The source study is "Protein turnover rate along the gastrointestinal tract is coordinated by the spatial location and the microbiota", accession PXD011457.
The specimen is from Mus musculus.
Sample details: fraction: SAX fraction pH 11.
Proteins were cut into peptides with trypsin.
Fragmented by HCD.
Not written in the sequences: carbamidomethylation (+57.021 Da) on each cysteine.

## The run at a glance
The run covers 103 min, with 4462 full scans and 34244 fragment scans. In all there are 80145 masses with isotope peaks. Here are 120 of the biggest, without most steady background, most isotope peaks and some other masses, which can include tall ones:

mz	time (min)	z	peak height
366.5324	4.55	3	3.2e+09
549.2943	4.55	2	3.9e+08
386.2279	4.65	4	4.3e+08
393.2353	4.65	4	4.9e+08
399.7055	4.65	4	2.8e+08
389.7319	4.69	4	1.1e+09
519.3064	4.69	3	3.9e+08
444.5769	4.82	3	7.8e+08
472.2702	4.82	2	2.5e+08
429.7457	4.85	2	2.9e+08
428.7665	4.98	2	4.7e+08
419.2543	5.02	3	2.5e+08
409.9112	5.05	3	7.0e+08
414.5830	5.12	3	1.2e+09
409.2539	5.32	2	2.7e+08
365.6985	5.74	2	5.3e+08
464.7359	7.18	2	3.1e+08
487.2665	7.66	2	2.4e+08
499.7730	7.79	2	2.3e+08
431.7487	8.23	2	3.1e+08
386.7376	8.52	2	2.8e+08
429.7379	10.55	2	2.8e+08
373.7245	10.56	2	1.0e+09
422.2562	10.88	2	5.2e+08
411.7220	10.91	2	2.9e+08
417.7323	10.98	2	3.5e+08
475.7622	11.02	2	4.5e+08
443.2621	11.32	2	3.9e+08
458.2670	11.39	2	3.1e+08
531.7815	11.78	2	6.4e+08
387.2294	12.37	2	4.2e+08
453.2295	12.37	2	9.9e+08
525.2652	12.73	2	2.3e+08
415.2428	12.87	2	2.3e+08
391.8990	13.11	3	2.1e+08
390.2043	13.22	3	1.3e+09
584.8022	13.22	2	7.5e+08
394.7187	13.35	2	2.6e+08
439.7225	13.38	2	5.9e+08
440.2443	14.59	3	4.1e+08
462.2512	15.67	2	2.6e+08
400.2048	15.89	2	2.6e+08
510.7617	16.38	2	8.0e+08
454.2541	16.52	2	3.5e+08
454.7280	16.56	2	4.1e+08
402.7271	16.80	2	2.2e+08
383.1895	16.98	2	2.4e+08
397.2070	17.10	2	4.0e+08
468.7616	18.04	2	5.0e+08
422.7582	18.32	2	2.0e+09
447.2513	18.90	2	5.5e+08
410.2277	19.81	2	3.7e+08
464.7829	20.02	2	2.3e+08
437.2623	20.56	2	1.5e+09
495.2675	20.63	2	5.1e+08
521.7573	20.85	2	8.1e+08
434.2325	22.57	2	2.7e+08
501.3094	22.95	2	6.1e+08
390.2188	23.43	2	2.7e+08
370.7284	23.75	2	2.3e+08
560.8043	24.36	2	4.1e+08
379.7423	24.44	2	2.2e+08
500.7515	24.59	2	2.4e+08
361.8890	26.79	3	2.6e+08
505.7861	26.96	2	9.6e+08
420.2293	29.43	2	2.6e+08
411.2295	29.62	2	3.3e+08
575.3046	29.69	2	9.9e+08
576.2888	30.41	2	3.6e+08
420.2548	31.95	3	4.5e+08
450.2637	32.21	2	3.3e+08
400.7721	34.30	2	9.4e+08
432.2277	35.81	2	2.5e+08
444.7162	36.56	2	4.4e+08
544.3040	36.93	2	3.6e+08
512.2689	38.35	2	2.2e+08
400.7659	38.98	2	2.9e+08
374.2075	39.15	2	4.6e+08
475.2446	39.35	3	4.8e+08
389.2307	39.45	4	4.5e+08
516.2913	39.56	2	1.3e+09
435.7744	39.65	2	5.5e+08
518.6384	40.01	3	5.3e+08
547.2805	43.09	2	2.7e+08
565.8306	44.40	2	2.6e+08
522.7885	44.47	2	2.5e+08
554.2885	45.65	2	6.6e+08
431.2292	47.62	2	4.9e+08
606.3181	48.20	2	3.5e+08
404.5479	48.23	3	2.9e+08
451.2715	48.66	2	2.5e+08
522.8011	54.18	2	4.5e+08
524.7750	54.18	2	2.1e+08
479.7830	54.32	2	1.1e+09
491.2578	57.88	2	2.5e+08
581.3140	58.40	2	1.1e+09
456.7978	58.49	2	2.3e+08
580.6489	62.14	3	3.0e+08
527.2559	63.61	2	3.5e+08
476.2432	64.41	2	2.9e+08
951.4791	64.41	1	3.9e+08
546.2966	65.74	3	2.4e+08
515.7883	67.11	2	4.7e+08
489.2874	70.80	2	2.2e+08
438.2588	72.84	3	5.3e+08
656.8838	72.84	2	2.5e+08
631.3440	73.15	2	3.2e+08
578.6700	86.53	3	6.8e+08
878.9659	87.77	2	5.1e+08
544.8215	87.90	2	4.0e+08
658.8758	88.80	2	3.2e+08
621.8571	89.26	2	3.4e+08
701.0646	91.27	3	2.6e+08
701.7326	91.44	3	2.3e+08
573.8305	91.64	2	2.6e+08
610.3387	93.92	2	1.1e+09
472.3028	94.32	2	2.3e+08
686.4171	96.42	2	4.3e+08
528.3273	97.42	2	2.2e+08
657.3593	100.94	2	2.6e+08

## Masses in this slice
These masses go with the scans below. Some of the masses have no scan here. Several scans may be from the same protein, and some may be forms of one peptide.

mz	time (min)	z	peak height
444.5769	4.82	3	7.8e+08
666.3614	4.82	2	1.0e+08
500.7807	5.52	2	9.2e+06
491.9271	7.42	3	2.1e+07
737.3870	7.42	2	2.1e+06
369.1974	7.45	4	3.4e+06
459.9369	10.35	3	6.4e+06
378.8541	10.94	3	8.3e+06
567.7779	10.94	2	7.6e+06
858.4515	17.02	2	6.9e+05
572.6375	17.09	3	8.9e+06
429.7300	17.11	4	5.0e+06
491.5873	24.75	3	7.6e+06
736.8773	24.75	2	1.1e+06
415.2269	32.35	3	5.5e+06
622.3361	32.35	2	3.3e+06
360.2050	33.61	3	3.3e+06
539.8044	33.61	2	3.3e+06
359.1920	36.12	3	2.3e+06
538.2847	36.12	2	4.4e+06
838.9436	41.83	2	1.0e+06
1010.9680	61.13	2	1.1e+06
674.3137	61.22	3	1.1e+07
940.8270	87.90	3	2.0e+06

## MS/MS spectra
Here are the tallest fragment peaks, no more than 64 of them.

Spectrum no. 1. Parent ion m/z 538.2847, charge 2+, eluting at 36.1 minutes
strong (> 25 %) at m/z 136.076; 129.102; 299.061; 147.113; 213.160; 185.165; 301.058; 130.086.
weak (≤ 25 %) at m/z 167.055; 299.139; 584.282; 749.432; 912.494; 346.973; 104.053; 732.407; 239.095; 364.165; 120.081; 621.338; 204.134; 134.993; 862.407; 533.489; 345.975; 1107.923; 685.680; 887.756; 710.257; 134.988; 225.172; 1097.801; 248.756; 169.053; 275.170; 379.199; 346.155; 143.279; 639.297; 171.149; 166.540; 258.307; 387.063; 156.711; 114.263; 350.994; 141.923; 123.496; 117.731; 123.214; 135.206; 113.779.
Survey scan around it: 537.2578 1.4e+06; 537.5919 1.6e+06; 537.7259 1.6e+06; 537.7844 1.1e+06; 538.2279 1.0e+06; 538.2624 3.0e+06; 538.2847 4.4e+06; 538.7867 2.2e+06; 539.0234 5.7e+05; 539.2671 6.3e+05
Assigned peaks: [(147.113, "y1 +K"), (379.199, "y3 +TM"), (749.432, "y6 +TRI"), (912.494, "y7 +Y"), (584.282, "b4"), (129.102, "y1-H2O"), (130.086, "y1-NH3"), (732.407, "y6-NH3"), (299.139, "a2"), (104.053, "immonium M"), (136.076, "immonium Y")]
Top candidate: YYTRITMK
How sure: 98%
From: 26S proteasome non-ATPase regulatory subunit 12 (Psmd12, Q9D8W5)

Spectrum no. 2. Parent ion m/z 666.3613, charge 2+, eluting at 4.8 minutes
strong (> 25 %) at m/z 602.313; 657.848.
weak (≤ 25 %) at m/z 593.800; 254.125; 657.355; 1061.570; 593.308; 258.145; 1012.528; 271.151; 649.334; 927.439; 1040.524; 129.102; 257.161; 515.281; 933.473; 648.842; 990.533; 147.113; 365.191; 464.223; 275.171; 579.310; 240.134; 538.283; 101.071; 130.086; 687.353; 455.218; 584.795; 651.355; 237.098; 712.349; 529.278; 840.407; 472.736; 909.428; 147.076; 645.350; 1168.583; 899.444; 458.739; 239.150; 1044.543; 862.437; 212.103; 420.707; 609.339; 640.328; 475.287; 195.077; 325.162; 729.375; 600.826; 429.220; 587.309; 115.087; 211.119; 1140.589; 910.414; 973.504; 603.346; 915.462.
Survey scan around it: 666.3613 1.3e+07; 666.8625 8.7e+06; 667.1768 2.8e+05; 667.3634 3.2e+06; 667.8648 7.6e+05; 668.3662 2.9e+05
Assigned peaks: [(147.113, "y1 +K"), (275.171, "y2 +Q"), (475.287, "y4 +SI"), (603.346, "y5 +Q"), (990.533, "y9"), (1061.570, "y10 +A"), (609.339, "y11 2+ +R"), (271.151, "b2 +NR"), (729.375, "b7"), (365.191, "b7 2+"), (429.220, "b8 2+ +Q"), (472.736, "b9 2+ +S"), (529.278, "b10 2+ +I"), (593.308, "b11 2+ +Q"), (129.102, "y1-H2O"), (130.086, "y1-NH3"), (257.161, "y2-H2O"), (258.145, "y2-NH3"), (973.504, "y9-NH3"), (1044.543, "y10-NH3"), (600.826, "y11-NH3 2+"), (254.125, "b2-NH3"), (325.162, "b3-NH3"), (712.349, "b7-NH3"), (840.407, "b8-NH3"), (420.707, "b8-NH3 2+"), (927.439, "b9-NH3"), (464.223, "b9-NH3 2+"), (1040.524, "b10-NH3"), (1168.583, "b11-NH3"), (584.795, "b11-NH3 2+"), (657.355, "precursor-H2O 2+"), (657.848, "precursor-NH3 2+"), (101.071, "immonium Q")]
Top candidate: NRAGSSRQSIQK
How sure: 99%
From: Histone H1.0 (H1-0, P10922)

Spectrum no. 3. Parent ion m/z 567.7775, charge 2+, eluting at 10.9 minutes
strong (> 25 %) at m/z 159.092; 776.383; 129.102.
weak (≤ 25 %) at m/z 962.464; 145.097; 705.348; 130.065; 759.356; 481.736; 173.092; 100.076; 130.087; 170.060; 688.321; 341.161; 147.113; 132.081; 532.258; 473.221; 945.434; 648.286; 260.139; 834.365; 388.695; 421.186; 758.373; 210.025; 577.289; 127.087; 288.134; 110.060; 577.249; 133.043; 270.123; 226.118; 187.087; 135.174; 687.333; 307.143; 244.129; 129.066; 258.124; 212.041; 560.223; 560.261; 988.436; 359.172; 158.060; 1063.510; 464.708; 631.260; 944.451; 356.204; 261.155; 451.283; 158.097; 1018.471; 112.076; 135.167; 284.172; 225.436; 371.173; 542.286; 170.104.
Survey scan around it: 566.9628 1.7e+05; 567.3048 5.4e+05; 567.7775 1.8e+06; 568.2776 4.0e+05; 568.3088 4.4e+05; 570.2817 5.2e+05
Assigned peaks: [(147.113, "y1 +K"), (261.155, "y2 +N"), (421.186, "y3 +C"), (577.289, "y4 +R"), (705.348, "y5 +Q"), (776.383, "y6 +A"), (388.695, "y6 2+"), (962.464, "y7 +W"), (481.736, "y7 2+"), (1063.510, "y8 +T"), (532.258, "y8 2+"), (173.092, "b2 +AT"), (359.172, "b3 +W"), (988.436, "b8"), (129.102, "y1-H2O"), (130.087, "y1-NH3"), (244.129, "y2-NH3"), (560.261, "y4-NH3"), (688.321, "y5-NH3"), (759.356, "y6-NH3"), (945.434, "y7-NH3"), (473.221, "y7-NH3 2+"), (341.161, "b3-H2O"), (145.097, "a2"), (258.124, "WA internal"), (260.139, "TW-CO internal"), (270.123, "TW-H2O internal"), (288.134, "TW internal"), (356.204, "AQR internal"), (542.286, "WAQR internal"), (133.043, "immonium C(cam)"), (159.092, "immonium W")]
Top candidate: ATWAQRCNK
How sure: 99%
From: Glycoprotein-N-acetylgalactosamine 3-beta-galactosyltransferase 1 (C1galt1, Q9JJ06)

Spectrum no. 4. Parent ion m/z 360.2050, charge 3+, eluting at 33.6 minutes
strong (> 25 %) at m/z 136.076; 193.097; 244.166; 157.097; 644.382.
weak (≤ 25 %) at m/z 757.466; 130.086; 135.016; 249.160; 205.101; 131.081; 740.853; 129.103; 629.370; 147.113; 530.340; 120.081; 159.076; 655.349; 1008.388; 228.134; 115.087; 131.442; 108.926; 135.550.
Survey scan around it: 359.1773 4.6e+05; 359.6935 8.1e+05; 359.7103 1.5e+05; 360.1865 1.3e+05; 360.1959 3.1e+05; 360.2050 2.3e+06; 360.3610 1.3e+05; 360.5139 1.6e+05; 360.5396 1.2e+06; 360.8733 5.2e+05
Assigned peaks: [(147.113, "y1 +K"), (131.081, "y2 2+ +N"), (530.340, "y4 +LR"), (644.382, "y5 +N"), (757.466, "y6 +L"), (159.076, "b2 +TG"), (129.103, "y1-H2O"), (130.086, "y1-NH3"), (228.134, "LN internal"), (136.076, "immonium Y")]
Top candidate: TGYLNLRNK
How sure: 99%
From: DCC-interacting protein 13-beta (Appl2, Q8K3G9)

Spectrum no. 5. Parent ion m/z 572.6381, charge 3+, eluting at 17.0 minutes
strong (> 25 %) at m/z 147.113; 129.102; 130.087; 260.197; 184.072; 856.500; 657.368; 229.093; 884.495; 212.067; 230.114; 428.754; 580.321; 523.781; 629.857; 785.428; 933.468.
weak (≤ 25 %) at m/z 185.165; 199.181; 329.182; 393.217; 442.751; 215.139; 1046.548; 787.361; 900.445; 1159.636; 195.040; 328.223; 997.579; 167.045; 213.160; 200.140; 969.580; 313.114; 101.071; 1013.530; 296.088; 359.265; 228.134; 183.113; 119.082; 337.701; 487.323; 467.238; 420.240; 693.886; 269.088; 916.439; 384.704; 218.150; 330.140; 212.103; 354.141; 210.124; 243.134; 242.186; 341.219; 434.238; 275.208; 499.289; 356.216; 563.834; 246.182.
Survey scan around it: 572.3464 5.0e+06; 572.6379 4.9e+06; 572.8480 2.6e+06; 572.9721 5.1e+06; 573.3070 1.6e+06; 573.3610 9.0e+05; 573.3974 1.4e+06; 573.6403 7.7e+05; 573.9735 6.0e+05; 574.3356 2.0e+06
Assigned peaks: [(147.113, "y1 +K"), (275.208, "y2 +K"), (933.468, "y7"), (467.238, "y7 2+"), (1046.548, "y8 +I"), (523.781, "y8 2+"), (1159.636, "y9 +L"), (580.321, "y9 2+"), (629.857, "y10 2+ +V"), (693.886, "y11 2+ +Q"), (229.093, "b2 +NN"), (330.140, "b3 +T"), (129.102, "y1-H2O"), (130.087, "y1-NH3"), (916.439, "y7-NH3"), (212.067, "b2-NH3"), (313.114, "b3-NH3"), (329.182, "TQV internal"), (341.219, "QVL internal"), (101.071, "immonium Q")]
Top candidate: NNTQVLINCRNNKK
How sure: 99%
From: Small nuclear ribonucleoprotein Sm D2 (Snrpd2, P62317)

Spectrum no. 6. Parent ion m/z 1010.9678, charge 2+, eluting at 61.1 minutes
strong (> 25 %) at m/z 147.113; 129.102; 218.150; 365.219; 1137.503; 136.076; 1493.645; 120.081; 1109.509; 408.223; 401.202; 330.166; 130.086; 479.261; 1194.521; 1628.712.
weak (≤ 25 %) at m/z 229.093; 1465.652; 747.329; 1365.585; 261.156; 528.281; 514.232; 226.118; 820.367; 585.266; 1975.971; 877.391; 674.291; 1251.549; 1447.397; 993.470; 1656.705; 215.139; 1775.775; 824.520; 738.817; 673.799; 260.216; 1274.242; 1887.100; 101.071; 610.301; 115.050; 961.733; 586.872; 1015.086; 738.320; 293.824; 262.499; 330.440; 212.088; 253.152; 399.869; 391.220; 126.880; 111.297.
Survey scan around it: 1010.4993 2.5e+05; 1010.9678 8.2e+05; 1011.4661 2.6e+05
Assigned peaks: [(147.113, "y1 +K"), (218.150, "y2 +A"), (365.219, "y3 +F"), (528.281, "y4 +Y"), (115.050, "b2 +GG"), (229.093, "b3 +N"), (820.367, "b9"), (877.391, "b10 +G"), (1137.503, "b12 +PY"), (1194.521, "b13 +G"), (1251.549, "b14 +G"), (1365.585, "b16 +GG"), (1493.645, "b17 +Q"), (747.329, "b17 2+"), (1656.705, "b18 +Y"), (129.102, "y1-H2O"), (130.086, "y1-NH3"), (674.291, "b16-H2O 2+"), (738.320, "b17-H2O 2+"), (738.817, "b17-NH3 2+"), (1109.509, "a12"), (1465.652, "a17"), (1628.712, "a18"), (101.071, "immonium Q"), (120.081, "immonium F"), (136.076, "immonium Y")]
Top candidate: GGNFGGRSSGPYGGGGQYFAK
How sure: 99%
From: Heterogeneous nuclear ribonucleoprotein A1 (Hnrnpa1, P49312)

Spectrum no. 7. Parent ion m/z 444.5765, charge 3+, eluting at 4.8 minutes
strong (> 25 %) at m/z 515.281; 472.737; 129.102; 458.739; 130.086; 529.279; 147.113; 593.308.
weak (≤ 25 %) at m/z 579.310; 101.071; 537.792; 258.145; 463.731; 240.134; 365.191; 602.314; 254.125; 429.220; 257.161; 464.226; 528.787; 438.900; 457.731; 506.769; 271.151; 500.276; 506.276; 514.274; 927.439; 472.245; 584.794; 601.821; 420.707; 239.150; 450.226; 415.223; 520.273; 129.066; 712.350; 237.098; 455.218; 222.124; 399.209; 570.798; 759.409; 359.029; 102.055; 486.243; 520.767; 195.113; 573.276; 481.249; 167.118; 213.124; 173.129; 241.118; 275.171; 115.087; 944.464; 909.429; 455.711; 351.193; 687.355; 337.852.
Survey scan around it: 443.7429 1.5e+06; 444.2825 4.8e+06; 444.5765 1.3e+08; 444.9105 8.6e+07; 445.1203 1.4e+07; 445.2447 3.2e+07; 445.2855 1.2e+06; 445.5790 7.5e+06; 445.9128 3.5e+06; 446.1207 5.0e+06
The same neutral mass as scan 2, at another charge and at about the same time. Recurring here: scan 2's b2, b7 2+, b8 2+, b9 2+, b10 2+, b11 2+, y1 and y2.
Assigned peaks: [(147.113, "y1 +K"), (275.171, "y2 +Q"), (271.151, "b2 +NR"), (399.209, "b4 +AG"), (486.243, "b5 +S"), (573.276, "b6 +S"), (365.191, "b7 2+ +R"), (429.220, "b8 2+ +Q"), (944.464, "b9 +S"), (472.737, "b9 2+"), (529.279, "b10 2+ +I"), (593.308, "b11 2+ +Q"), (129.102, "y1-H2O"), (130.086, "y1-NH3"), (257.161, "y2-H2O"), (258.145, "y2-NH3"), (254.125, "b2-NH3"), (712.350, "b7-NH3"), (420.707, "b8-NH3 2+"), (927.439, "b9-NH3"), (463.731, "b9-H2O 2+"), (464.226, "b9-NH3 2+"), (520.273, "b10-H2O 2+"), (520.767, "b10-NH3 2+"), (584.794, "b11-NH3 2+"), (438.900, "precursor-NH3 3+"), (129.066, "AG internal"), (101.071, "immonium Q")]
Top candidate: NRAGSSRQSIQK
How sure: 99%
From: Histone H1.0 (H1-0, P10922)

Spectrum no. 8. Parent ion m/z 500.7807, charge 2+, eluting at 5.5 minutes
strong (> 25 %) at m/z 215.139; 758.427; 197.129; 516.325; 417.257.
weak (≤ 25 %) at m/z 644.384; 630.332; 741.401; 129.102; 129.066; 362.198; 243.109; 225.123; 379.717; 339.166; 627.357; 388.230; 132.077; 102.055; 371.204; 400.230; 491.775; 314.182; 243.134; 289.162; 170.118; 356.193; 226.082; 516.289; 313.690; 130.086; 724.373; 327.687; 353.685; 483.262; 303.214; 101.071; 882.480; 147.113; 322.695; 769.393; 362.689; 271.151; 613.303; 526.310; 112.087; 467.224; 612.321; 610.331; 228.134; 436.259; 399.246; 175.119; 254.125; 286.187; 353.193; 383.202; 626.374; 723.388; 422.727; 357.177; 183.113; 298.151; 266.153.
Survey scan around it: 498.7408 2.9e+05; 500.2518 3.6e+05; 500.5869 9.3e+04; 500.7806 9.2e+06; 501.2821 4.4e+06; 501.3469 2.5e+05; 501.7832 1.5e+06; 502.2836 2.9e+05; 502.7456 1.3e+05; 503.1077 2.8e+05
Assigned peaks: [(147.113, "y1 +K"), (303.214, "y2 +R"), (417.257, "y3 +N"), (516.325, "y4 +V"), (644.384, "y5 +Q"), (322.695, "y5 2+"), (758.427, "y6 +N"), (379.717, "y6 2+"), (436.259, "y7 2+ +I"), (243.134, "b2 +EI"), (357.177, "b3 +N"), (129.102, "y1-H2O"), (130.086, "y1-NH3"), (286.187, "y2-NH3"), (399.246, "y3-H2O"), (400.230, "y3-NH3"), (627.357, "y5-NH3"), (314.182, "y5-NH3 2+"), (741.401, "y6-NH3"), (371.204, "y6-NH3 2+"), (225.123, "b2-H2O"), (339.166, "b3-H2O"), (467.224, "b4-H2O"), (102.055, "a1"), (215.139, "a2"), (491.775, "precursor-H2O 2+"), (228.134, "IN internal"), (243.109, "NQ internal"), (271.151, "NR internal"), (356.193, "INQ internal"), (101.071, "immonium Q"), (112.087, "immonium R-NH3")]
Top candidate: EINQVNRK
How sure: 99%
From: Glycoprotein-N-acetylgalactosamine 3-beta-galactosyltransferase 1 (C1galt1, Q9JJ06)

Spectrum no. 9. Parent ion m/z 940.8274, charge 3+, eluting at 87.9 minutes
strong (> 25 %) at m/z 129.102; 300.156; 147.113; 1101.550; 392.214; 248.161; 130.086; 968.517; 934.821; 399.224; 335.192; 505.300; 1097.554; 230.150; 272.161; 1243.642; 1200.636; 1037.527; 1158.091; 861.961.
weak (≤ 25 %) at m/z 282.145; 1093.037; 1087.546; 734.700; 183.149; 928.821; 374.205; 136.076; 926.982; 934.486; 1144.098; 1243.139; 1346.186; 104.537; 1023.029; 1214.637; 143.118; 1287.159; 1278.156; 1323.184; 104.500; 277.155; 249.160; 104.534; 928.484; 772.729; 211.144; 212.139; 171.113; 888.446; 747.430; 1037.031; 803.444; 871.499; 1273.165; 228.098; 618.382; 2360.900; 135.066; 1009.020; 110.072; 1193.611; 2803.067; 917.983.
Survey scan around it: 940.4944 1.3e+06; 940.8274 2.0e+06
Assigned peaks: [(147.113, "y1 +K"), (248.161, "y2 +T"), (335.192, "y3 +S"), (392.214, "y4 +G"), (505.300, "y5 +L"), (618.382, "y6 +I"), (747.430, "y7 +E"), (861.961, "y16 2+"), (1037.527, "b19 2+"), (1243.642, "b23 2+"), (1287.159, "b24 2+ +S"), (129.102, "y1-H2O"), (130.086, "y1-NH3"), (230.150, "y2-H2O"), (374.205, "y4-H2O"), (1093.037, "b20-H2O 2+"), (1278.156, "b24-H2O 2+"), (934.821, "precursor-H2O 3+"), (143.118, "GL-CO internal"), (171.113, "GL internal"), (110.072, "immonium H")]
Top candidate: [Carbamyl]-SGLVLGQRDEPAGHRLSQEEILGSTK
How sure: 25%
From: Kinesin light chain 4 (Klc4, Q9DBS5), if the peptide is right

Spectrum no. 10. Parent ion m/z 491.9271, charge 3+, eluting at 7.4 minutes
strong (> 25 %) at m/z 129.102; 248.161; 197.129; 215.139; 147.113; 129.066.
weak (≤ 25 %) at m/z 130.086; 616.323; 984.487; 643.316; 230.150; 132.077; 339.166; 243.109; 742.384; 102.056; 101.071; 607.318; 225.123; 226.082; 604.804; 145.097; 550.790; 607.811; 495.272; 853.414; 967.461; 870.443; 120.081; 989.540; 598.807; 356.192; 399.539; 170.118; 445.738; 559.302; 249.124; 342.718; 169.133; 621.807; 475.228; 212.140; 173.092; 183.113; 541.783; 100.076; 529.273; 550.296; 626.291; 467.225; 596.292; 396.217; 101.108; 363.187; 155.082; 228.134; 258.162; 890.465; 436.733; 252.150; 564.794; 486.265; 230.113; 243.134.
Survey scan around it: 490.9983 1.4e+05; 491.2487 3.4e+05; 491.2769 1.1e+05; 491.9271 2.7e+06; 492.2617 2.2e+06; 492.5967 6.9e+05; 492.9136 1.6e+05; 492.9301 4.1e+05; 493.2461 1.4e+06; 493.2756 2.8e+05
Compared with scan 8, the neutral mass is about 473.21 Da heavier. Shared peaks include scan 8's b2 and y1. Moved by the same mass, divided by the ion's charge: that scan's y3 to 890.465 (y7 here), y4 to 989.540 (y8 here), y5 2+ to 559.302 (y9 2+ here), y6 2+ to 616.323 (y10 2+ here).
Assigned peaks: [(147.113, "y1 +K"), (248.161, "y2 +T"), (363.187, "y3 +D"), (890.465, "y7"), (445.738, "y7 2+"), (989.540, "y8 +V"), (495.272, "y8 2+"), (559.302, "y9 2+ +Q"), (616.323, "y10 2+ +N"), (243.134, "b2 +EI"), (129.102, "y1-H2O"), (130.086, "y1-NH3"), (230.150, "y2-H2O"), (173.092, "y3-H2O 2+"), (436.733, "y7-H2O 2+"), (486.265, "y8-H2O 2+"), (550.296, "y9-H2O 2+"), (550.790, "y9-NH3 2+"), (607.318, "y10-H2O 2+"), (607.811, "y10-NH3 2+"), (225.123, "b2-H2O"), (339.166, "b3-H2O"), (467.225, "b4-H2O"), (604.804, "b10-H2O 2+"), (102.056, "a1"), (215.139, "a2"), (228.134, "IN internal"), (243.109, "NQ internal"), (356.192, "INQ internal"), (529.273, "RKED internal"), (101.071, "immonium Q"), (101.108, "immonium K")]
Top candidate: EINQVNRKEDTK
How sure: 99%
From: Glycoprotein-N-acetylgalactosamine 3-beta-galactosyltransferase 1 (C1galt1, Q9JJ06)

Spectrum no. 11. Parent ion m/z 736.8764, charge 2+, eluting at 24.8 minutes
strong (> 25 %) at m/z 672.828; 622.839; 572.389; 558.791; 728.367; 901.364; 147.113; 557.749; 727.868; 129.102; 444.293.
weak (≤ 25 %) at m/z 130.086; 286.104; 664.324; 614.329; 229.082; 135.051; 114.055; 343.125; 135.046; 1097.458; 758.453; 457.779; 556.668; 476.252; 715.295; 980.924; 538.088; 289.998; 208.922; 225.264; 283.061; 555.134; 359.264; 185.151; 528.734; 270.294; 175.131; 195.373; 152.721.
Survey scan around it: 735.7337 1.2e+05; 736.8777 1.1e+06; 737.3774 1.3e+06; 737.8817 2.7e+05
Assigned peaks: [(147.113, "y1 +K"), (359.264, "y3 +IV"), (572.389, "y5 +GR"), (758.453, "y7 +AD"), (457.779, "y8 2+ +R"), (622.839, "y12 2+"), (114.055, "b1 +[Acetyl]-A"), (229.082, "b2 +D"), (286.104, "b3 +G"), (343.125, "b4 +G"), (715.295, "b7 +SER"), (901.364, "b9 +AD"), (557.749, "b11 2+ +GR"), (129.102, "y1-H2O"), (130.086, "y1-NH3"), (614.329, "y12-NH3 2+"), (1097.458, "b11-NH3"), (727.868, "precursor-H2O 2+"), (728.367, "precursor-NH3 2+")]
Top candidate: [Acetyl]-ADGGSERADGRIVK
How sure: 99%
From: 26S proteasome non-ATPase regulatory subunit 12 (Psmd12, Q9D8W5)

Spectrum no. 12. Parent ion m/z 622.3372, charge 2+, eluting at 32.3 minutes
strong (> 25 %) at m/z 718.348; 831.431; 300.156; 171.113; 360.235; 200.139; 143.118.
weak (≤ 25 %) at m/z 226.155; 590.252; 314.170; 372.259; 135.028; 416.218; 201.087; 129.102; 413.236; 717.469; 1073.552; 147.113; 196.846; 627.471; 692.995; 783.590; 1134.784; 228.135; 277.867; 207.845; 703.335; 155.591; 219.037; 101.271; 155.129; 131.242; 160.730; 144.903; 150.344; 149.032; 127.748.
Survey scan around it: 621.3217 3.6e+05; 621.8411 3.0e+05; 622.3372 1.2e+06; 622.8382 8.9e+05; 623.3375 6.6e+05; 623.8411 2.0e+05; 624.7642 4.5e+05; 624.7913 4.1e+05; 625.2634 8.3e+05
Assigned peaks: [(147.113, "y1 +K"), (360.235, "y3 +GR"), (718.348, "y7"), (831.431, "y8 +L"), (416.218, "y8 2+"), (1073.552, "y10 +EL"), (171.113, "b2 +VA"), (300.156, "b3 +E"), (413.236, "b4 +L"), (129.102, "y1-H2O"), (143.118, "a2"), (201.087, "AE internal"), (314.170, "AEL internal")]
Top candidate: VAELLGEGDGRK
How sure: 99%
From: Kinesin light chain 4 (Klc4, Q9DBS5)

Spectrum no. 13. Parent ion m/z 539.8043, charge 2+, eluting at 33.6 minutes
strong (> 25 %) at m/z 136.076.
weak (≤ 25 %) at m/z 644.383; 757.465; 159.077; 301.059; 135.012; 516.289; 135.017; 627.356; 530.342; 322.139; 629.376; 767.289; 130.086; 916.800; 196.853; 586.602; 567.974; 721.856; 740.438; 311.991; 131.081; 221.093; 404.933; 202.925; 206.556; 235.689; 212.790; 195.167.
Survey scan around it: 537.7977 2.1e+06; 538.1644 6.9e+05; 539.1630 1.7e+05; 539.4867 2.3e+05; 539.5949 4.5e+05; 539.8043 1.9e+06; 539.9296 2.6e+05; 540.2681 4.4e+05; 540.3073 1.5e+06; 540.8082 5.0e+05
The same neutral mass as scan 4, in a different charge state and at about the same time. Recurring here: that scan's b2, y4, y5 and y6.
Assigned peaks: [(530.342, "y4"), (644.383, "y5 +N"), (757.465, "y6 +L"), (159.077, "b2 +TG"), (322.139, "b3 +Y"), (130.086, "y1-NH3"), (627.356, "y5-NH3"), (740.438, "y6-NH3"), (131.081, "a2"), (221.093, "GY internal"), (136.076, "immonium Y")]
Top candidate: TGYLNLRNK
How sure: 99%
From: DCC-interacting protein 13-beta (Appl2, Q8K3G9)

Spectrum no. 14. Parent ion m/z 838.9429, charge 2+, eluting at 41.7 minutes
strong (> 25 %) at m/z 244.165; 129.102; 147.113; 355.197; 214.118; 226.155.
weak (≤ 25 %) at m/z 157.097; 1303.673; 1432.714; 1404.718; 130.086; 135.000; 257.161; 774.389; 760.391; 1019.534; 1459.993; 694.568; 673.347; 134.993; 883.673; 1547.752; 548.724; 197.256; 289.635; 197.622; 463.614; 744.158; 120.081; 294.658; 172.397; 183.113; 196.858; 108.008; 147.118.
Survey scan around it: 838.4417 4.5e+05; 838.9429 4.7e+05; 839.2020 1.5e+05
Assigned peaks: [(147.113, "y1 +K"), (244.165, "y2 +P"), (673.347, "y6"), (760.391, "y15 2+"), (157.097, "b2 +GV"), (214.118, "b3 +G"), (1303.673, "b14"), (1432.714, "b15 +E"), (130.086, "y1-NH3"), (226.155, "y2-H2O"), (355.197, "y3-H2O"), (129.102, "a2"), (1404.718, "a15"), (257.161, "AKG internal"), (120.081, "immonium F")]
Top candidate: GVGASGSFRLAKGDEPK picked at isotope +1
How sure: 90%
From: Histone H1.0 (H1-0, P10922)

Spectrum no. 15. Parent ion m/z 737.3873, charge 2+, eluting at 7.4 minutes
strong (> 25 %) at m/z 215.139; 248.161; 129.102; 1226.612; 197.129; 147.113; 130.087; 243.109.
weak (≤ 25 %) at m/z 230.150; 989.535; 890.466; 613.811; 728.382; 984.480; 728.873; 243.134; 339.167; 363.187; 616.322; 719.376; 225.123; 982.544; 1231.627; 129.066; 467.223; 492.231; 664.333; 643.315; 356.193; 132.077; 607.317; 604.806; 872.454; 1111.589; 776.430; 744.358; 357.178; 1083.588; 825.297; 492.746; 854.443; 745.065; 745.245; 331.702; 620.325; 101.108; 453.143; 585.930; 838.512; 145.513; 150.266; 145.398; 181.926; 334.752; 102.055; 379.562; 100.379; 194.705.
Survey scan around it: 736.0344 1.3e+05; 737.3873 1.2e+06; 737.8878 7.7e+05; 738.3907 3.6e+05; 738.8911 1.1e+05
The same neutral mass as scan 10, in a different charge state and at about the same time. Shared peaks include that scan's b2, y1, y2, y3, y7, y8 and y10 2+.
Assigned peaks: [(147.113, "y1 +K"), (248.161, "y2 +T"), (363.187, "y3 +D"), (492.231, "y4 +E"), (620.325, "y5 +K"), (776.430, "y6 +R"), (890.466, "y7 +N"), (989.535, "y8 +V"), (1231.627, "y10 +NQ"), (616.322, "y10 2+"), (243.134, "b2 +EI"), (357.178, "b3 +N"), (854.443, "b7"), (982.544, "b8 +K"), (1111.589, "b9 +E"), (1226.612, "b10 +D"), (613.811, "b10 2+"), (664.333, "b11 2+ +T"), (129.102, "y1-H2O"), (130.087, "y1-NH3"), (230.150, "y2-H2O"), (872.454, "y7-H2O"), (607.317, "y10-H2O 2+"), (225.123, "b2-H2O"), (339.167, "b3-H2O"), (467.223, "b4-H2O"), (604.806, "b10-H2O 2+"), (102.055, "a1"), (215.139, "a2"), (1083.588, "a9"), (728.382, "precursor-H2O 2+"), (728.873, "precursor-NH3 2+"), (243.109, "NQ internal"), (356.193, "INQ internal"), (101.108, "immonium K")]
Top candidate: EINQVNRKEDTK
How sure: 99%
From: Glycoprotein-N-acetylgalactosamine 3-beta-galactosyltransferase 1 (C1galt1, Q9JJ06)

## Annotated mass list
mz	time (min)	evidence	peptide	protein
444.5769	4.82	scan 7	NRAGSSRQSIQK	H1-0
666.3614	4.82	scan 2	NRAGSSRQSIQK	H1-0
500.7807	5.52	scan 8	EINQVNRK	C1galt1
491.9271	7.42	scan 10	EINQVNRKEDTK	C1galt1
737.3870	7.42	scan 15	EINQVNRKEDTK	C1galt1
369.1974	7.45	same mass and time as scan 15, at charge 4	EINQVNRKEDTK	C1galt1
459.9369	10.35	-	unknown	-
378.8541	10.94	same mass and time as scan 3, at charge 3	ATWAQRCNK	C1galt1
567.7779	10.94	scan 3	ATWAQRCNK	C1galt1
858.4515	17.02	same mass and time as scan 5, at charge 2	NNTQVLINCRNNKK	Snrpd2
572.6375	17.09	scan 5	NNTQVLINCRNNKK	Snrpd2
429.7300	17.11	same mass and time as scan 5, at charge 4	NNTQVLINCRNNKK	Snrpd2
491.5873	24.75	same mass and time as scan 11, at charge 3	[Acetyl]-ADGGSERADGRIVK	Psmd12
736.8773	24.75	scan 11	[Acetyl]-ADGGSERADGRIVK	Psmd12
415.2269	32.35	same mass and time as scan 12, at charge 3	VAELLGEGDGRK	Klc4
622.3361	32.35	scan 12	VAELLGEGDGRK	Klc4
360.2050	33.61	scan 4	TGYLNLRNK	Appl2
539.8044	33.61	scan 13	TGYLNLRNK	Appl2
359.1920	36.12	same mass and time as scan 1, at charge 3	YYTRITMK	Psmd12
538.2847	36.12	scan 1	YYTRITMK	Psmd12
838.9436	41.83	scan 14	GVGASGSFRLAKGDEPK picked at isotope +1	H1-0
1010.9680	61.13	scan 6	GGNFGGRSSGPYGGGGQYFAK	Hnrnpa1
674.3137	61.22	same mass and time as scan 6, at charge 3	GGNFGGRSSGPYGGGGQYFAK	Hnrnpa1
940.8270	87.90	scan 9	[Carbamyl]-SGLVLGQRDEPAGHRLSQEEILGSTK (only a guess)	Klc4, if the peptide is right

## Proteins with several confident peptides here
- Scans 1 and 11: 2 peptides of 26S proteasome non-ATPase regulatory subunit 12 (Psmd12, Q9D8W5). These scans cover residues 2-15 and 369-376 of its 456 residues.
- Scans 2, 7 and 14: 2 peptides of Histone H1.0 (H1-0, P10922). These scans cover residues 41-52 and 86-102 of its 194 residues.
- Scans 3, 8, 10 and 15: 3 peptides of Glycoprotein-N-acetylgalactosamine 3-beta-galactosyltransferase 1 (C1galt1, Q9JJ06). These scans cover residues 109-117 and 346-357 of its 363 residues.